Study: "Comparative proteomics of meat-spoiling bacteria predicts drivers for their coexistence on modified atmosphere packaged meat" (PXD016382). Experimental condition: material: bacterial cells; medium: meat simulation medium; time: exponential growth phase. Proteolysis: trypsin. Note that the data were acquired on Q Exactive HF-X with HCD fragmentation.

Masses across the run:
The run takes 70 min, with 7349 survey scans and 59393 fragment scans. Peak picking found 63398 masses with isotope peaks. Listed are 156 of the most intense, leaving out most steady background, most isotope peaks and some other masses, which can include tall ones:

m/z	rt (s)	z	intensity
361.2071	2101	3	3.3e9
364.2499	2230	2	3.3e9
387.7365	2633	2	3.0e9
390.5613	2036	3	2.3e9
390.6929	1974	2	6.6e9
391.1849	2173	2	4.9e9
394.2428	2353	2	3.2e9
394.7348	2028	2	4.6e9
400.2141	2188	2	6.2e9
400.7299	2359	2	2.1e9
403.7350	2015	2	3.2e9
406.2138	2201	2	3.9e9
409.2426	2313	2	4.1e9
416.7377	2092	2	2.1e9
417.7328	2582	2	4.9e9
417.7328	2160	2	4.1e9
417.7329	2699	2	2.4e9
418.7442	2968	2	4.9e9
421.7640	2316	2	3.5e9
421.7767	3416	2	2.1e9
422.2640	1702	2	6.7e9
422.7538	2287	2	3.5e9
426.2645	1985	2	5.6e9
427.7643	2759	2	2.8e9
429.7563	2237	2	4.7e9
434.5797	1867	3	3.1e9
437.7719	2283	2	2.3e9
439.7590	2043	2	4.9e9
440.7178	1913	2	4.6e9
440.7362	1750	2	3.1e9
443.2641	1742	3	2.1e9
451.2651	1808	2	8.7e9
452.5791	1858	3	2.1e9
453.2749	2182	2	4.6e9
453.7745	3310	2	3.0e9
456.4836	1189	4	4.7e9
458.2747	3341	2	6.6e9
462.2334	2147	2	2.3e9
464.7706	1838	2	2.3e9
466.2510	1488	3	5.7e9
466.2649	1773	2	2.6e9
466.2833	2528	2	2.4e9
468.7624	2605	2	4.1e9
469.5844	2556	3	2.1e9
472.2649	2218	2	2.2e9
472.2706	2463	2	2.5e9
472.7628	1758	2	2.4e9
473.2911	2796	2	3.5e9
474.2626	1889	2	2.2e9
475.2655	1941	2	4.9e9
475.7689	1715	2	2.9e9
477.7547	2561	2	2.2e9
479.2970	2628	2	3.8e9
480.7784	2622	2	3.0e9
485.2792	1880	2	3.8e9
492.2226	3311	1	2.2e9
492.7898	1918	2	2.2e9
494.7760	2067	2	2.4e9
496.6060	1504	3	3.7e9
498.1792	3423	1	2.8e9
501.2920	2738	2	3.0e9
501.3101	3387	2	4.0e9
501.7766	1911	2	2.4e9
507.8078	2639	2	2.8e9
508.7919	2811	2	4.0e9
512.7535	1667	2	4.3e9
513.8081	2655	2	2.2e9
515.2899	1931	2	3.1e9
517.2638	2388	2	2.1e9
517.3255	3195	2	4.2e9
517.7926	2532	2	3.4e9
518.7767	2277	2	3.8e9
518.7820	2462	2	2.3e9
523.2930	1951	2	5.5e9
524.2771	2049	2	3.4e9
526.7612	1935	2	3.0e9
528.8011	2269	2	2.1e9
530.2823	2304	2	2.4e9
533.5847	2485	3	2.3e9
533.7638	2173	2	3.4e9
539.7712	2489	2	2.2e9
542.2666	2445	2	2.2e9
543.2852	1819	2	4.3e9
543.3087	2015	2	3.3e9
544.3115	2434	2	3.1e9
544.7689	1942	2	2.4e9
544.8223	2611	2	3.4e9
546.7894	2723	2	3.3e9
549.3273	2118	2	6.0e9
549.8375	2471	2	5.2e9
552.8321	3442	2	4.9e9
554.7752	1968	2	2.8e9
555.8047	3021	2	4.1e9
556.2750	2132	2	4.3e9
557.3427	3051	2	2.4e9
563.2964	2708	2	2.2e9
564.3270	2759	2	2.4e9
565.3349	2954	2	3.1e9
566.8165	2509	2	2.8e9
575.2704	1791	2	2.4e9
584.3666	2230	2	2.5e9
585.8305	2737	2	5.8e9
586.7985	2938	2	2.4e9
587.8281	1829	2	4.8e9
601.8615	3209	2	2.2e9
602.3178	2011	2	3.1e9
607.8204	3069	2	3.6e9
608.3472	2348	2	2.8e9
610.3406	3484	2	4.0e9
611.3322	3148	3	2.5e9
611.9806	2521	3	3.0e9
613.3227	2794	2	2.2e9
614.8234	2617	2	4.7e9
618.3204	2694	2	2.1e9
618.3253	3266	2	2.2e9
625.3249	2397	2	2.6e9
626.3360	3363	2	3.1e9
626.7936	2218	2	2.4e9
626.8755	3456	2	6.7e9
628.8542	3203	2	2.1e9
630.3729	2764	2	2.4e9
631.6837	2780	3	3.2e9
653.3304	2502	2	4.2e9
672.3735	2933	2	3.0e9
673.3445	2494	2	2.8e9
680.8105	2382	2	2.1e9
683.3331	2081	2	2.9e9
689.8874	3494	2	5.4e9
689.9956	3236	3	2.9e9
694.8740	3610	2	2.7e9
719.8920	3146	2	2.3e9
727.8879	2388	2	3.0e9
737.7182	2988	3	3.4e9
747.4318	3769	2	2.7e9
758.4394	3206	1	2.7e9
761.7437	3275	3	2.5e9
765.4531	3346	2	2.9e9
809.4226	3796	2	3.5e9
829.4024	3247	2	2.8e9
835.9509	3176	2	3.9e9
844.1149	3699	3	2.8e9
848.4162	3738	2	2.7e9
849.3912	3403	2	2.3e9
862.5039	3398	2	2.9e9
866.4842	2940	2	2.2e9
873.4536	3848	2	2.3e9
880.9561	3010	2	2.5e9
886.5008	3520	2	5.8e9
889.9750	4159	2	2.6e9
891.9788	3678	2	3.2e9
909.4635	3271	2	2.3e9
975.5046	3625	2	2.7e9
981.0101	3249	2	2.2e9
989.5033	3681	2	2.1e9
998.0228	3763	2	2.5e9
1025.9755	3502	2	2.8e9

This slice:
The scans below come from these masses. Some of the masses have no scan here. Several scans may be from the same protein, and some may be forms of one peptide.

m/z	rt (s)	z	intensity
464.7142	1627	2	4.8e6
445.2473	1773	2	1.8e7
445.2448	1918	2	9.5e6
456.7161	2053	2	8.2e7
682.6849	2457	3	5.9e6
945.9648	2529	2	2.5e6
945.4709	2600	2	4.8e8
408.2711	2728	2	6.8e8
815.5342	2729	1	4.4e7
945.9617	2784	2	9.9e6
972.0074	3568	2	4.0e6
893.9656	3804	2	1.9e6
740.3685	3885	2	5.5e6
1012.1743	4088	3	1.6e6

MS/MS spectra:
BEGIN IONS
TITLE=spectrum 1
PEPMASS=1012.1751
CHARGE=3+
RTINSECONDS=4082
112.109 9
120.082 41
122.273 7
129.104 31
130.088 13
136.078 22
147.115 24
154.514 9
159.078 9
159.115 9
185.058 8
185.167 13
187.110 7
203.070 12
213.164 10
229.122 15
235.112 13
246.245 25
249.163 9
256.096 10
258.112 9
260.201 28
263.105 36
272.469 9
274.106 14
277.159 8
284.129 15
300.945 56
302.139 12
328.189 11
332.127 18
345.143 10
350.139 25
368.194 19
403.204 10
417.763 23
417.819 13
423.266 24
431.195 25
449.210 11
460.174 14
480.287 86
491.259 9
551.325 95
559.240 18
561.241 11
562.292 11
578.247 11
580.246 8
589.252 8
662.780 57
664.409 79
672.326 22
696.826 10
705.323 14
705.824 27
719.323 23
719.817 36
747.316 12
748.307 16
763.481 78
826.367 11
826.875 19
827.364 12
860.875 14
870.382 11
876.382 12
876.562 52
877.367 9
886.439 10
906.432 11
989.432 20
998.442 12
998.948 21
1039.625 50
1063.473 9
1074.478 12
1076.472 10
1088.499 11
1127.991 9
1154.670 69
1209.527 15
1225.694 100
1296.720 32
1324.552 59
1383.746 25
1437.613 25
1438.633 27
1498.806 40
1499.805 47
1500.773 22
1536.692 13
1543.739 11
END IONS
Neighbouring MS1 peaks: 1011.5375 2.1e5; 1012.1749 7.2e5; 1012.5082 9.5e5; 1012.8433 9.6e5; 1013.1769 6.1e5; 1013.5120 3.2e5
Candidate: FDSVEGMKEDADLVDSAADYLVIAGYLK
Match probability: 99%
Protein: Phosphate-specific transport system accessory protein PhoU (phoU, A0A9Q3SYP5)
Annotation: 147.115 (y(1)), 260.201 (y(2)), 423.266 (y(3)), 480.287 (y(4)), 551.325 (y(5)), 664.409 (y(6)), 763.481 (y(7)), 876.562 (y(8)), 1039.625 (y(9)), 1154.670 (y(10)), 1225.694 (y(11)), 1296.720 (y(12)), 1498.806 (y(14)), 263.105 (b(2)), 350.139 (b(3)), 449.210 (b(4)), 578.247 (b(5)), 1209.527 (b(11)), 1324.552 (b(12)), 662.780 (b(12)++), 719.323 (b(13)++), 1536.692 (b(14)), 826.367 (b(15)++), 998.442 (b(19)++), 129.104 (y(1)-H2O), 130.088 (y(1)-NH3), 332.127 (b(3)-H2O), 431.195 (b(4)-H2O), 748.307 (b(7)-H2O), 561.241 (b(10)-NH3++), 860.875 (b(16)-H2O++), 989.432 (b(19)-H2O++), 1127.991 (b(21)-NH3++), 235.112 (a(2)), 159.078 (internal-SA), 159.115 (internal-SV-CO), 185.058 (internal-DS-H2O), 185.167 (internal-LV-CO), 187.110 (internal-SV), 203.070 (internal-DS), 213.164 (internal-LV), 229.122 (internal-VE), 249.163 (internal-YL-CO), 256.096 (internal-DSA-H2O), 258.112 (internal-AAD), 274.106 (internal-DSA), 277.159 (internal-YL), 284.129 (internal-DSV-H2O), 302.139 (internal-DSV), 328.189 (internal-DLV), 345.143 (internal-DSAA), 491.259 (internal-DYLV), 120.082 (immonium F), 136.078 (immonium Y), 826.875 (b(15)++ 13C), 998.948 (b(19)++ 13C), 1499.805 (y(14) 13C)

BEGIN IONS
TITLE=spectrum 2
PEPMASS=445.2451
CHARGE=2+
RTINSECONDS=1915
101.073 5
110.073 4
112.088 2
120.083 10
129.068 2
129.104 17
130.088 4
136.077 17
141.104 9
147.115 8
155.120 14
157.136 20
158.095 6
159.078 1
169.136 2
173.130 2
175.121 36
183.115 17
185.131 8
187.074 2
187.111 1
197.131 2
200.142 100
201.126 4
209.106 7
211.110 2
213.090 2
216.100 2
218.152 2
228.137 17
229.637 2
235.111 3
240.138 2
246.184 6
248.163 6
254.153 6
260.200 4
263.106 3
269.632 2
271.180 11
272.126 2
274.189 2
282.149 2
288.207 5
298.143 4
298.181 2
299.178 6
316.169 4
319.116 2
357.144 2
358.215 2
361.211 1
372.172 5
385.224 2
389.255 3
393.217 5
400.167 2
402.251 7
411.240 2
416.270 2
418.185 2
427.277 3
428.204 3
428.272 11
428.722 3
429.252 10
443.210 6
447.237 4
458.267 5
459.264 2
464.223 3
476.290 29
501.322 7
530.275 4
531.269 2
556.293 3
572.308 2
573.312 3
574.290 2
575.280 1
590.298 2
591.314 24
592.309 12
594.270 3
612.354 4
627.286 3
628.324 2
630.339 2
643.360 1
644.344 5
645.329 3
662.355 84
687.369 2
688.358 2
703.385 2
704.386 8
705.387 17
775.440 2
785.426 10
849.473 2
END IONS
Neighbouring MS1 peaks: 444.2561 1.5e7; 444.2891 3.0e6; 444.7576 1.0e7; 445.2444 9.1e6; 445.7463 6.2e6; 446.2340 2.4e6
Candidate: NIAN(deam)STIR
Match probability: 99%
Protein: Phosphate-specific transport system accessory protein PhoU (phoU, A0A9Q3SYP5)
Annotation: 175.121 (y(1)), 288.207 (y(2)), 389.255 (y(3)), 476.290 (y(4)), 591.314 (y(5)), 662.355 (y(6)), 775.440 (y(7)), 228.137 (b(2)), 299.178 (b(3)), 158.095 (y(1)-NH3), 459.264 (y(4)-NH3), 573.312 (y(5)-H2O), 574.290 (y(5)-NH3), 644.344 (y(6)-H2O), 645.329 (y(6)-NH3), 211.110 (b(2)-NH3), 282.149 (b(3)-NH3), 200.142 (a(2)), 271.180 (a(3)), 157.136 (internal-IA-CO), 159.078 (internal-AN(deam)-CO), 185.131 (internal-IA), 187.074 (internal-AN(deam)), 112.088 (immonium R-NH3)

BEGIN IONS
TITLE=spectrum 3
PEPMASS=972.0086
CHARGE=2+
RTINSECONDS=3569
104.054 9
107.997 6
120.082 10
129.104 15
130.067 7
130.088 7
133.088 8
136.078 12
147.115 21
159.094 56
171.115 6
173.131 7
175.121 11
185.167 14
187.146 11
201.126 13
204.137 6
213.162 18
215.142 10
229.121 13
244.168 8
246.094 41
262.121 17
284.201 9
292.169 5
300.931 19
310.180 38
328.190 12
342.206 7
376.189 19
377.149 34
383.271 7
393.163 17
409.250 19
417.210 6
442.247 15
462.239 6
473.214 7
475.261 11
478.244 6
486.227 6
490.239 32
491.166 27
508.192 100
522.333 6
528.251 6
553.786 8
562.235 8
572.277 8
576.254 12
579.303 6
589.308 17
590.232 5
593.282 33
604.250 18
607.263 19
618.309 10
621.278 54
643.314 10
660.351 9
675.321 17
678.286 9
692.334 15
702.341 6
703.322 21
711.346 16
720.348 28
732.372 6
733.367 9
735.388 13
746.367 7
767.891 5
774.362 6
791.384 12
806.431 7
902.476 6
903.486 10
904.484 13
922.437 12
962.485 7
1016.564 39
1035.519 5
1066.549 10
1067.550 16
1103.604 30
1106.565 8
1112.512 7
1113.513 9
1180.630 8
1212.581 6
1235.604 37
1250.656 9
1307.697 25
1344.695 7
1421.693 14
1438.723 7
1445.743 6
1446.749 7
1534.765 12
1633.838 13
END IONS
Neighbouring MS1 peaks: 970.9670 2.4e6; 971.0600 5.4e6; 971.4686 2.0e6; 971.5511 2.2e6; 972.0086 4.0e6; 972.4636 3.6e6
Candidate: RIGDYTTDIAEWIVYK
Match probability: 99%
Protein: Phosphate-specific transport system accessory protein PhoU (phoU, A0A9Q3SYP5)
Annotation: 147.115 (y(1)), 310.180 (y(2)), 409.250 (y(3)), 522.333 (y(4)), 442.247 (b(4)), 922.437 (b(8)), 1035.519 (b(9)), 1106.565 (b(10)), 553.786 (b(10)++), 1235.604 (b(11)), 618.309 (b(11)++), 1421.693 (b(12)), 711.346 (b(12)++), 1534.765 (b(13)), 767.891 (b(13)++), 1633.838 (b(14)), 129.104 (y(1)-H2O), 130.088 (y(1)-NH3), 292.169 (y(2)-H2O), 702.341 (b(12)-H2O++), 136.078 (immonium Y), 159.094 (immonium W)

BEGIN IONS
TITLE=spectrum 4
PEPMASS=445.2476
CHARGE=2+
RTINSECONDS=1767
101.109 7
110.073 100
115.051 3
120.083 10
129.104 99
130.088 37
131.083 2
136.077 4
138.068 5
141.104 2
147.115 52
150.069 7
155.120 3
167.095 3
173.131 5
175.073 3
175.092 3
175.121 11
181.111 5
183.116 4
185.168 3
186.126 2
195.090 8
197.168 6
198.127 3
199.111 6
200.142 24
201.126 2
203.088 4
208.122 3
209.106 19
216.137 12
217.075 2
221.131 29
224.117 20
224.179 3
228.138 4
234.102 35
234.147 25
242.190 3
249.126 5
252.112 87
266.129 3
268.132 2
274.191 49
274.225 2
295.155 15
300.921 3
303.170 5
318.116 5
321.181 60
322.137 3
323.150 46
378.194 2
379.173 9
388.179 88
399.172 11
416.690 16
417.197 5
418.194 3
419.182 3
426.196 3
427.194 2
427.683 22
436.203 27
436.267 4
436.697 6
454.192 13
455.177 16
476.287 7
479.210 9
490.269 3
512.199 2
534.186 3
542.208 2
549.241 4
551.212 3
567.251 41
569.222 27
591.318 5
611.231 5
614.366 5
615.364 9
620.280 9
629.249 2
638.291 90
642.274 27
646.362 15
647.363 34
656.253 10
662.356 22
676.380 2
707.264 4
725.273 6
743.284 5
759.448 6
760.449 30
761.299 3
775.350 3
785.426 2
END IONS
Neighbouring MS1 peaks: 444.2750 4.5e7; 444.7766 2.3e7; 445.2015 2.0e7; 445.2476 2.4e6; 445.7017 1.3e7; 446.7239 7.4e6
Candidate: NIAN(deam)STIR
Match probability: 25%
Protein: Phosphate-specific transport system accessory protein PhoU (phoU, A0A9Q3SYP5), if the peptide is right
Annotation: 175.121 (y(1)), 476.287 (y(4)), 591.318 (y(5)), 662.356 (y(6)), 228.138 (b(2)), 200.142 (a(2))

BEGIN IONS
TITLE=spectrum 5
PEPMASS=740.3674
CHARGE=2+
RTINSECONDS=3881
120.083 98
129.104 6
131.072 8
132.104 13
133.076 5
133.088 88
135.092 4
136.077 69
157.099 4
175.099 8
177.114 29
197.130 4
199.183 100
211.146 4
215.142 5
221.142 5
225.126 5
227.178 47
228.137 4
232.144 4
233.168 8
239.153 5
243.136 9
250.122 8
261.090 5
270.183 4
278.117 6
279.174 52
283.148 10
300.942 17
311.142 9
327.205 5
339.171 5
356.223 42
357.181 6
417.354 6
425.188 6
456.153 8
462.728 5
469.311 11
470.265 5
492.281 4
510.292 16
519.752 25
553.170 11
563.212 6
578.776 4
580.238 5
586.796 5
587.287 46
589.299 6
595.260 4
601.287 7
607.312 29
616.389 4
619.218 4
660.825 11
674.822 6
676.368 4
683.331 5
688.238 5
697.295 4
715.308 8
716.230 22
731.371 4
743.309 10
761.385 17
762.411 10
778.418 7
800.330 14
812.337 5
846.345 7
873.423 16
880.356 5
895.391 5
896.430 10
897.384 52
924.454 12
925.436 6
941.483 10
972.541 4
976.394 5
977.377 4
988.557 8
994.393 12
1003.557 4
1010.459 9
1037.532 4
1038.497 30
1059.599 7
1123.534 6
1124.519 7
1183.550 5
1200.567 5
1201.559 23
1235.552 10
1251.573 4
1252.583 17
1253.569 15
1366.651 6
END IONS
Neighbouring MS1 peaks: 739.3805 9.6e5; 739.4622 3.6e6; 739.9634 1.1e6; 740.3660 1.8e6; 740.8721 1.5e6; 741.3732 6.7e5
Candidate: not identified

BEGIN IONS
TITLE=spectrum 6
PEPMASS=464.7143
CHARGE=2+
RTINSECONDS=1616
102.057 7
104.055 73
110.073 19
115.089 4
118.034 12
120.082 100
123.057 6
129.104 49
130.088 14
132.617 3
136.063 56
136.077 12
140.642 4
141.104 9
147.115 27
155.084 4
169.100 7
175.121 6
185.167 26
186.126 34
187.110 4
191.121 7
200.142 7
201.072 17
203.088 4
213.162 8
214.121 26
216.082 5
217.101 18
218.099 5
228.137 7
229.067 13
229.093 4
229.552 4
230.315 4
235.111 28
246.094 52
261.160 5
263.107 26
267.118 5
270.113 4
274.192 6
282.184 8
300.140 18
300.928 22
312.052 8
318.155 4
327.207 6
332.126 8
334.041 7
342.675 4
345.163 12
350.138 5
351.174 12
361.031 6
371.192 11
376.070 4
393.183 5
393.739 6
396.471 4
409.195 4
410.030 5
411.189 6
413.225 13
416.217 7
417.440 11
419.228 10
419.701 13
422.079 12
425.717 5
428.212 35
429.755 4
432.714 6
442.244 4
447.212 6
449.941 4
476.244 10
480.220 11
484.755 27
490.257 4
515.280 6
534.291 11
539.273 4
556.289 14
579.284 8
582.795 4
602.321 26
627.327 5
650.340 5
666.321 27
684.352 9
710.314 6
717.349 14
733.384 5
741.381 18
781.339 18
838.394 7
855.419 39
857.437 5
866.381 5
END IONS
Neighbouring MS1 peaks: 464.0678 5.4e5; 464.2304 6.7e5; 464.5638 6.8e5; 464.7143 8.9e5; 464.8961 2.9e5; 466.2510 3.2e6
Relative to scan 1, this peptide measures about 2106.09 Da lighter. Recurring here: scan 1's b(2), b(3) and y(1).
Candidate: FDSVEGM(ox)K
Match probability: 99%
Protein: Phosphate-specific transport system accessory protein PhoU (phoU, A0A9Q3SYP5)
Annotation: 147.115 (y(1)), 351.174 (y(3)), 480.220 (y(4)), 579.284 (y(5)), 666.321 (y(6)), 781.339 (y(7)), 263.107 (b(2)), 350.138 (b(3)), 129.104 (y(1)-H2O), 130.088 (y(1)-NH3), 416.217 (y(4)-CH4SO), 602.321 (y(6)-CH4SO), 717.349 (y(7)-CH4SO), 332.126 (b(3)-H2O), 235.111 (a(2)), 432.714 (p-CH4SO++), 102.057 (immonium E), 104.055 (immonium M), 120.082 (immonium F)

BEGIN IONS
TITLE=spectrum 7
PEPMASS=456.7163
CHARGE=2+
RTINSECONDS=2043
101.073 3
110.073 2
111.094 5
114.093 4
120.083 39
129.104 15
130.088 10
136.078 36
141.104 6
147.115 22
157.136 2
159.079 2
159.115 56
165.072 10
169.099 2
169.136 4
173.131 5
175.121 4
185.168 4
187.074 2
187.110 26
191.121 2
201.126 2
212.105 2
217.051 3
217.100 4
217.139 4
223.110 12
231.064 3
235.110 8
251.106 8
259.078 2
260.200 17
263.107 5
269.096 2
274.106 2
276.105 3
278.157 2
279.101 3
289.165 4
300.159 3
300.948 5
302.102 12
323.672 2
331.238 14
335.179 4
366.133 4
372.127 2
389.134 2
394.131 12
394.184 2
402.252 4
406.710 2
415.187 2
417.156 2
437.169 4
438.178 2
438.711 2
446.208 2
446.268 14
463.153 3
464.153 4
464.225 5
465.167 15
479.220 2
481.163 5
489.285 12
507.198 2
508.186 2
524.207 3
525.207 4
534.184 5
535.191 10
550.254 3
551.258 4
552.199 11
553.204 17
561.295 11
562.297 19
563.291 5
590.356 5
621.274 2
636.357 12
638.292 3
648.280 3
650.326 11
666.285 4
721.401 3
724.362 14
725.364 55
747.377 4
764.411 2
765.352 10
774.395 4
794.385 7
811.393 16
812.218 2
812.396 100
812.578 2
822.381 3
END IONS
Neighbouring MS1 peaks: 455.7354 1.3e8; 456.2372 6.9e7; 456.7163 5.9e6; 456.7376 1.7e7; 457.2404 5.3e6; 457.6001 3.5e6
Compared with scan 6, this peptide measures about 16.00 Da lighter. Recurring here: that scan's b(2) and y(1). Moved by the same mass: scan 6's y(3) to 335.179, y(4) to 464.225, y(5) to 563.291, y(6) to 650.326, y(7) to 765.352.
Candidate: FDSVEGMK
Match probability: 90%
Protein: Phosphate-specific transport system accessory protein PhoU (phoU, A0A9Q3SYP5)
Annotation: 147.115 (y(1)), 278.157 (y(2)), 335.179 (y(3)), 464.225 (y(4)), 563.291 (y(5)), 650.326 (y(6)), 765.352 (y(7)), 263.107 (b(2)), 129.104 (y(1)-H2O), 130.088 (y(1)-NH3), 446.208 (y(4)-H2O), 235.110 (a(2)), 120.083 (immonium F)
Looks chimeric with: M(ox)QFSINR [z=2] - 175.121 (y(1)), 276.105 (b(2)), 289.165 (y(2)), 402.252 (y(3)), 489.285 (y(4)), 636.357 (y(5)), 764.411 (y(6))

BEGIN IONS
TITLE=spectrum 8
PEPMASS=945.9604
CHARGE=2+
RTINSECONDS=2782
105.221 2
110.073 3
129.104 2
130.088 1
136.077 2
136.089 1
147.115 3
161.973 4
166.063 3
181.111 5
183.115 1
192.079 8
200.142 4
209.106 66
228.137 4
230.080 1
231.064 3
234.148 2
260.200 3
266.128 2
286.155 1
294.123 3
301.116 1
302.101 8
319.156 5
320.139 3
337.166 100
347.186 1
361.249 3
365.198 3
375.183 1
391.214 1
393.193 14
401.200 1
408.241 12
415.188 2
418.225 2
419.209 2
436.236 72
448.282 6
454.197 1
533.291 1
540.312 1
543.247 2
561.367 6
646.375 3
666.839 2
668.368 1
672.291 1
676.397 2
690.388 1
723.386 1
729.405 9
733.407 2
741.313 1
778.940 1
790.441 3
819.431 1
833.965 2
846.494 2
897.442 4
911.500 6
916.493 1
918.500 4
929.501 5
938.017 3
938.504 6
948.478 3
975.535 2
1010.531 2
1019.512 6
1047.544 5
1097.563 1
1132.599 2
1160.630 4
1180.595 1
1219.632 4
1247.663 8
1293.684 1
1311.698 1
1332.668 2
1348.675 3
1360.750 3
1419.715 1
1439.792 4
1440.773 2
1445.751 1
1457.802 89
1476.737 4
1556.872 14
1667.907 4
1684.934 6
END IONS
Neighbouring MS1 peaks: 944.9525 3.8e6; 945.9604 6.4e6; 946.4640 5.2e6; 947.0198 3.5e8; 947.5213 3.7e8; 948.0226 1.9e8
Candidate: N(deam)DALGAESIAEENQTLSK
Match probability: 90%
Protein: Phosphate-specific transport system accessory protein PhoU (phoU, A0A9Q3SYP5)
Annotation: 147.115 (y(1)), 234.148 (y(2)), 448.282 (y(4)), 690.388 (y(6)), 819.431 (y(7)), 948.478 (y(8)), 1019.512 (y(9)), 1132.599 (y(10)), 1219.632 (y(11)), 1348.675 (y(12)), 1419.715 (y(13)), 1476.737 (y(14)), 231.064 (b(2)), 302.101 (b(3)), 415.188 (b(4)), 543.247 (b(6)), 672.291 (b(7)), 129.104 (y(1)-H2O), 130.088 (y(1)-NH3), 454.197 (b(5)-H2O), 741.313 (b(8)-H2O)

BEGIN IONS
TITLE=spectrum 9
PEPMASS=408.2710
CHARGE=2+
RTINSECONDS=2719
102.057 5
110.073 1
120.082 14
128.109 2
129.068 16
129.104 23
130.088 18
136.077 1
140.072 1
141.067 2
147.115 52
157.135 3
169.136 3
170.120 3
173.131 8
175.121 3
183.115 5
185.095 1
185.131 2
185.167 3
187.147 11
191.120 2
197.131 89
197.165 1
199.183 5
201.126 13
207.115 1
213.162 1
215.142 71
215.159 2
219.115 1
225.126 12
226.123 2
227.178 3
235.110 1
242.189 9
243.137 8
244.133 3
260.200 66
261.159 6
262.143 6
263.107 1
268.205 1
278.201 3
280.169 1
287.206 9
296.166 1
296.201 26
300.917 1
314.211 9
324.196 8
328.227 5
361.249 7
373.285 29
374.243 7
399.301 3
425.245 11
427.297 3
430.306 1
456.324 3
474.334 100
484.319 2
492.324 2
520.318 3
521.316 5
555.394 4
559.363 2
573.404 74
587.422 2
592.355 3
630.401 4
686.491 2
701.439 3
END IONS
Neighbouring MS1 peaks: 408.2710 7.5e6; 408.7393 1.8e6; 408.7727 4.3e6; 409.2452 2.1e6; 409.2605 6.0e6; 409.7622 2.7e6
Candidate: EIVTILK
Match probability: 95%
Protein: Phosphate-specific transport system accessory protein PhoU (phoU, A0A9Q3SYP5)
Annotation: 147.115 (y(1)), 260.200 (y(2)), 373.285 (y(3)), 474.334 (y(4)), 573.404 (y(5)), 287.206 (y(5)++), 686.491 (y(6)), 243.137 (b(2)), 129.104 (y(1)-H2O), 130.088 (y(1)-NH3), 242.189 (y(2)-H2O), 456.324 (y(4)-H2O), 555.394 (y(5)-H2O), 278.201 (y(5)-H2O++), 225.126 (b(2)-H2O), 324.196 (b(3)-H2O), 425.245 (b(4)-H2O), 102.057 (a(1)), 215.142 (a(2)), 314.211 (a(3)), 173.131 (internal-VT-CO), 183.115 (internal-VT-H2O), 185.167 (internal-IV-CO), 199.183 (internal-IL-CO), 201.126 (internal-VT), 213.162 (internal-IV), 227.178 (internal-IL), 328.227 (internal-TIL), 427.297 (internal-IVTI)

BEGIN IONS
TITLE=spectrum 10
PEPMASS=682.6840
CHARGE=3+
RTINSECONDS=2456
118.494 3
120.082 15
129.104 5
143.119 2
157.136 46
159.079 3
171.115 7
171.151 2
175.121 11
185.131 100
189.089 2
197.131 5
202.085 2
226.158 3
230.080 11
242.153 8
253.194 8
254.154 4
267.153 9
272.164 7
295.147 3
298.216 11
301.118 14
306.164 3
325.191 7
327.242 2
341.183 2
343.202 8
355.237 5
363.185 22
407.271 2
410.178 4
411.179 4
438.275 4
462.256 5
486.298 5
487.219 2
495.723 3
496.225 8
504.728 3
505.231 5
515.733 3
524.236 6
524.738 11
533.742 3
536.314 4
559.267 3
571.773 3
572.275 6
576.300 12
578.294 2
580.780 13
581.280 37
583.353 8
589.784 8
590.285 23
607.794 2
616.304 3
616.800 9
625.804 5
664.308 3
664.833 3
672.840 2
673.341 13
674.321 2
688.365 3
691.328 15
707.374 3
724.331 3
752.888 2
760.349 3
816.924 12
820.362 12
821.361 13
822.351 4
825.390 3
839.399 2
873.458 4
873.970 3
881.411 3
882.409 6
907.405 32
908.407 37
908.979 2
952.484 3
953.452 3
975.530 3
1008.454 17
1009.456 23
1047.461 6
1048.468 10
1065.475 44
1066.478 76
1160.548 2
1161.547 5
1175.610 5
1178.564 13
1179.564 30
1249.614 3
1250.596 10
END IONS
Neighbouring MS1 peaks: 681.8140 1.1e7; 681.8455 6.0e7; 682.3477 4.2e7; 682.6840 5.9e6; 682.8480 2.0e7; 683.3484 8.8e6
Candidate: NDALGAESIAEENQTLSKR
Match probability: 90%
Protein: Phosphate-specific transport system accessory protein PhoU (phoU, A0A9Q3SYP5)
Annotation: 175.121 (y(1)), 975.530 (y(8)), 1175.610 (y(10)), 688.365 (y(12)++), 752.888 (y(13)++), 816.924 (y(15)++), 873.458 (y(16)++), 908.979 (y(17)++), 230.080 (b(2)), 301.118 (b(3)), 486.298 (y(4)-NH3), 202.085 (a(2))

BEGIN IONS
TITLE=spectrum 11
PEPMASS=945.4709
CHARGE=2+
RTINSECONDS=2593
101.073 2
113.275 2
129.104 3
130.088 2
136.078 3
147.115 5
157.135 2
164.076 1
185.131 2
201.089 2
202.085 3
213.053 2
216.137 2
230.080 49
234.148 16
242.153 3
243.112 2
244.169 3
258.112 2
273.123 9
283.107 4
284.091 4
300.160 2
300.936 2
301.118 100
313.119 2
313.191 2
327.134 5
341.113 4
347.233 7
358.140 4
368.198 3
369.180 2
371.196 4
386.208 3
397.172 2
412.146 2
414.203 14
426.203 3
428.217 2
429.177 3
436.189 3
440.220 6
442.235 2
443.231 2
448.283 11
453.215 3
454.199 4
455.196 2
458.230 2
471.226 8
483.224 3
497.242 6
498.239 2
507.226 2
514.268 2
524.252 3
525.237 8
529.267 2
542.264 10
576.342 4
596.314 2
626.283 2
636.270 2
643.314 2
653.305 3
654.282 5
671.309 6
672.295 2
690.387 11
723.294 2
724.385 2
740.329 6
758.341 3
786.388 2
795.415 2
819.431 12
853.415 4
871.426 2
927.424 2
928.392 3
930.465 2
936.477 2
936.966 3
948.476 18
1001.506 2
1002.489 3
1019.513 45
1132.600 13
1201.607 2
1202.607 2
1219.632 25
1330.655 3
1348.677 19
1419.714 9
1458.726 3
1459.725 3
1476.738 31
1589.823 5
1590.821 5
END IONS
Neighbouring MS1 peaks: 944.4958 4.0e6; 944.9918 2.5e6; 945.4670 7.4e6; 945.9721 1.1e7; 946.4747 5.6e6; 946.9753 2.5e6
Against scan 8, this peptide measures about 0.98 Da lighter. Shared peaks include that scan's y(7), y(8), y(9), y(10), y(11), y(12), y(13) and y(14). Shifted by that mass: scan 8's b(2) to 230.080, b(3) to 301.118, b(4) to 414.203, b(6) to 542.264, b(7) to 671.309.
Candidate: NDALGAESIAEENQTLSK
Match probability: 99%
Protein: Phosphate-specific transport system accessory protein PhoU (phoU, A0A9Q3SYP5)
Annotation: 147.115 (y(1)), 234.148 (y(2)), 347.233 (y(3)), 448.283 (y(4)), 576.342 (y(5)), 690.387 (y(6)), 819.431 (y(7)), 948.476 (y(8)), 1019.513 (y(9)), 1132.600 (y(10)), 1219.632 (y(11)), 1348.677 (y(12)), 1419.714 (y(13)), 1476.738 (y(14)), 1589.823 (y(15)), 795.415 (y(15)++), 230.080 (b(2)), 301.118 (b(3)), 414.203 (b(4)), 471.226 (b(5)), 542.264 (b(6)), 671.309 (b(7)), 758.341 (b(8)), 871.426 (b(9)), 129.104 (y(1)-H2O), 130.088 (y(1)-NH3), 216.137 (y(2)-H2O), 930.465 (y(8)-H2O), 1001.506 (y(9)-H2O), 1002.489 (y(9)-NH3), 1202.607 (y(11)-NH3), 1330.655 (y(12)-H2O), 1458.726 (y(14)-H2O), 213.053 (b(2)-NH3), 283.107 (b(3)-H2O), 284.091 (b(3)-NH3), 453.215 (b(5)-H2O), 454.199 (b(5)-NH3), 524.252 (b(6)-H2O), 525.237 (b(6)-NH3), 654.282 (b(7)-NH3), 740.329 (b(8)-H2O), 853.415 (b(9)-H2O), 202.085 (a(2)), 273.123 (a(3)), 386.208 (a(4)), 443.231 (a(5)), 514.268 (a(6)), 643.314 (a(7)), 936.966 (p-NH3++), 157.135 (internal-AL-CO), 185.131 (internal-AL), 201.089 (internal-AE), 242.153 (internal-ALG), 243.112 (internal-NQ), 258.112 (internal-GAE), 300.160 (internal-DAL), 313.191 (internal-ALGA), 371.196 (internal-LGAE), 101.073 (immonium Q), 1459.725 (y(14)-H2O 13C), 1590.821 (y(15) 13C)

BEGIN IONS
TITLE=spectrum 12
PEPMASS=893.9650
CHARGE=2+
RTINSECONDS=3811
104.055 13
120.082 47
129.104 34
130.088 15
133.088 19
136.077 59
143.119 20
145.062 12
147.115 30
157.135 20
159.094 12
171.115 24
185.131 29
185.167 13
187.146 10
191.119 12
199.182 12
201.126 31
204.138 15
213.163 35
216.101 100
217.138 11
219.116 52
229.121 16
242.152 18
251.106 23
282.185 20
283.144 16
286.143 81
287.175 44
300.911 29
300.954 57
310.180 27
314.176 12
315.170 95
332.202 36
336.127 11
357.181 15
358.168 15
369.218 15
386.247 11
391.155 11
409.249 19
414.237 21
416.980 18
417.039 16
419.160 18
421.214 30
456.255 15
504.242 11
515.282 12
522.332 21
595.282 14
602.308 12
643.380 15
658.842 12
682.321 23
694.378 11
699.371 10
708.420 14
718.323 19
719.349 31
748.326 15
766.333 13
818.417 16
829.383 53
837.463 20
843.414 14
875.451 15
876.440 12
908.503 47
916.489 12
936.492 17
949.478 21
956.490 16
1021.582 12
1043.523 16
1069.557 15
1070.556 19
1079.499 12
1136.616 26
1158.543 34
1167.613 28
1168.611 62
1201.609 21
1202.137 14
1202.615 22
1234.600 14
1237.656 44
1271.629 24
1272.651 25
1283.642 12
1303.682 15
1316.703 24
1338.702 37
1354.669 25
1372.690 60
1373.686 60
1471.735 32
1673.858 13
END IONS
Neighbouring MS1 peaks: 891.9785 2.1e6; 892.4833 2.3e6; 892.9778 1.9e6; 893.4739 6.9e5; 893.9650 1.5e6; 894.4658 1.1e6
Compared with scan 3, the neutral mass is about 156.09 Da lighter. Recurring here: that scan's y(1), y(2), y(3) and y(4). Shifted by that mass: scan 3's b(8) to 766.333 (b(7) here), b(11) to 1079.499 (b(10) here).
Candidate: IGDYTTDIAEWIVYK
Match probability: 99%
Protein: Phosphate-specific transport system accessory protein PhoU (phoU, A0A9Q3SYP5)
Annotation: 147.115 (y(1)), 310.180 (y(2)), 409.249 (y(3)), 522.332 (y(4)), 708.420 (y(5)), 837.463 (y(6)), 908.503 (y(7)), 1021.582 (y(8)), 1136.616 (y(9)), 1237.656 (y(10)), 1338.702 (y(11)), 171.115 (b(2)), 286.143 (b(3)), 766.333 (b(7)), 1079.499 (b(10)), 129.104 (y(1)-H2O), 130.088 (y(1)-NH3), 748.326 (b(7)-H2O), 143.119 (a(2)), 314.176 (internal-IAE), 136.077 (immonium Y), 159.094 (immonium W)

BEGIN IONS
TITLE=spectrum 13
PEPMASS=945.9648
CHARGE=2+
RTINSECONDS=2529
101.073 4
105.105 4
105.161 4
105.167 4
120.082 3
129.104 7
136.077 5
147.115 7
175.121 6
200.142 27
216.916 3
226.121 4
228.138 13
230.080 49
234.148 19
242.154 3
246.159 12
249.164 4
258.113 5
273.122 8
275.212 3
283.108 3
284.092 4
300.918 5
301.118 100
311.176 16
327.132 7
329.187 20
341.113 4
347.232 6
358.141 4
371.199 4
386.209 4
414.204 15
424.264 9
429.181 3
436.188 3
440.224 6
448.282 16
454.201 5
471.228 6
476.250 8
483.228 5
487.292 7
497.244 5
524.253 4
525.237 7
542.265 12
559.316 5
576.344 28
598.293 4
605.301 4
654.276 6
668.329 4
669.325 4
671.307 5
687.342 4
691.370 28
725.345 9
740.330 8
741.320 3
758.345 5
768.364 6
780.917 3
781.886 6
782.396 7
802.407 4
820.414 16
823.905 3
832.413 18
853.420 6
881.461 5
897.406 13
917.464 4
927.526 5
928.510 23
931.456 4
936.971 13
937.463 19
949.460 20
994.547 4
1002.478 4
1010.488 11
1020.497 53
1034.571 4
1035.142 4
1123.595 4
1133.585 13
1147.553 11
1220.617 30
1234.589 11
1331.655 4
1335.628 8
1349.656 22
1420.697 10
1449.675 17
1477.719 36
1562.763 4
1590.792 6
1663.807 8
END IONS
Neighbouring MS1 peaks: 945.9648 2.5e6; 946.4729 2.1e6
Same precursor as scan 8, but 4 min earlier. A modification may sit on another residue here, which would move the fragments between the two sites. Recurring here: scan 8's y(1), y(2) and y(4).
Candidate: NDALGAESIAEEN(deam)QTLSK
Match probability: 99%
Protein: Phosphate-specific transport system accessory protein PhoU (phoU, A0A9Q3SYP5)
Annotation: 147.115 (y(1)), 234.148 (y(2)), 347.232 (y(3)), 448.282 (y(4)), 576.344 (y(5)), 691.370 (y(6)), 820.414 (y(7)), 949.460 (y(8)), 1020.497 (y(9)), 1133.585 (y(10)), 1220.617 (y(11)), 1349.656 (y(12)), 1420.697 (y(13)), 1477.719 (y(14)), 1590.792 (y(15)), 230.080 (b(2)), 301.118 (b(3)), 414.204 (b(4)), 471.228 (b(5)), 542.265 (b(6)), 671.307 (b(7)), 758.345 (b(8)), 129.104 (y(1)-H2O), 559.316 (y(5)-NH3), 802.407 (y(7)-H2O), 931.456 (y(8)-H2O), 1002.478 (y(9)-H2O), 1331.655 (y(12)-H2O), 283.108 (b(3)-H2O), 284.092 (b(3)-NH3), 454.201 (b(5)-NH3), 524.253 (b(6)-H2O), 525.237 (b(6)-NH3), 654.276 (b(7)-NH3), 740.330 (b(8)-H2O), 741.320 (b(8)-NH3), 853.420 (b(9)-H2O), 273.122 (a(3)), 386.209 (a(4)), 242.154 (internal-ALG), 258.113 (internal-GAE), 371.199 (internal-LGAE), 101.073 (immonium Q)

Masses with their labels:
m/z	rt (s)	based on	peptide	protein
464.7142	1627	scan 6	FDSVEGM(ox)K	phoU
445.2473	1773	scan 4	NIAN(deam)STIR (only a guess)	phoU, if the peptide is right
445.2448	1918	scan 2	NIAN(deam)STIR	phoU
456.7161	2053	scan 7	FDSVEGMK	phoU
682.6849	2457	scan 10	NDALGAESIAEENQTLSKR	phoU
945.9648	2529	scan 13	NDALGAESIAEEN(deam)QTLSK	phoU
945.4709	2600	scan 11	NDALGAESIAEENQTLSK	phoU
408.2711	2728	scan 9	EIVTILK	phoU
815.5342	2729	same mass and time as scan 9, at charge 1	EIVTILK	phoU
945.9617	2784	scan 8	N(deam)DALGAESIAEENQTLSK	phoU
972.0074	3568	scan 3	RIGDYTTDIAEWIVYK	phoU
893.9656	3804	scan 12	IGDYTTDIAEWIVYK	phoU
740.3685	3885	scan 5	unassigned	-
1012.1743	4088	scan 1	FDSVEGMKEDADLVDSAADYLVIAGYLK	phoU

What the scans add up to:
- Scans 1, 2, 3, 6, 7, 8, 9, 10, 11, 12 and 13: 8 peptides of Phosphate-specific transport system accessory protein PhoU (phoU, A0A9Q3SYP5). These scans cover residues 79-85, 99-106, 141-159 and 165-208 of its 224 residues. Scan 4 may belong here too.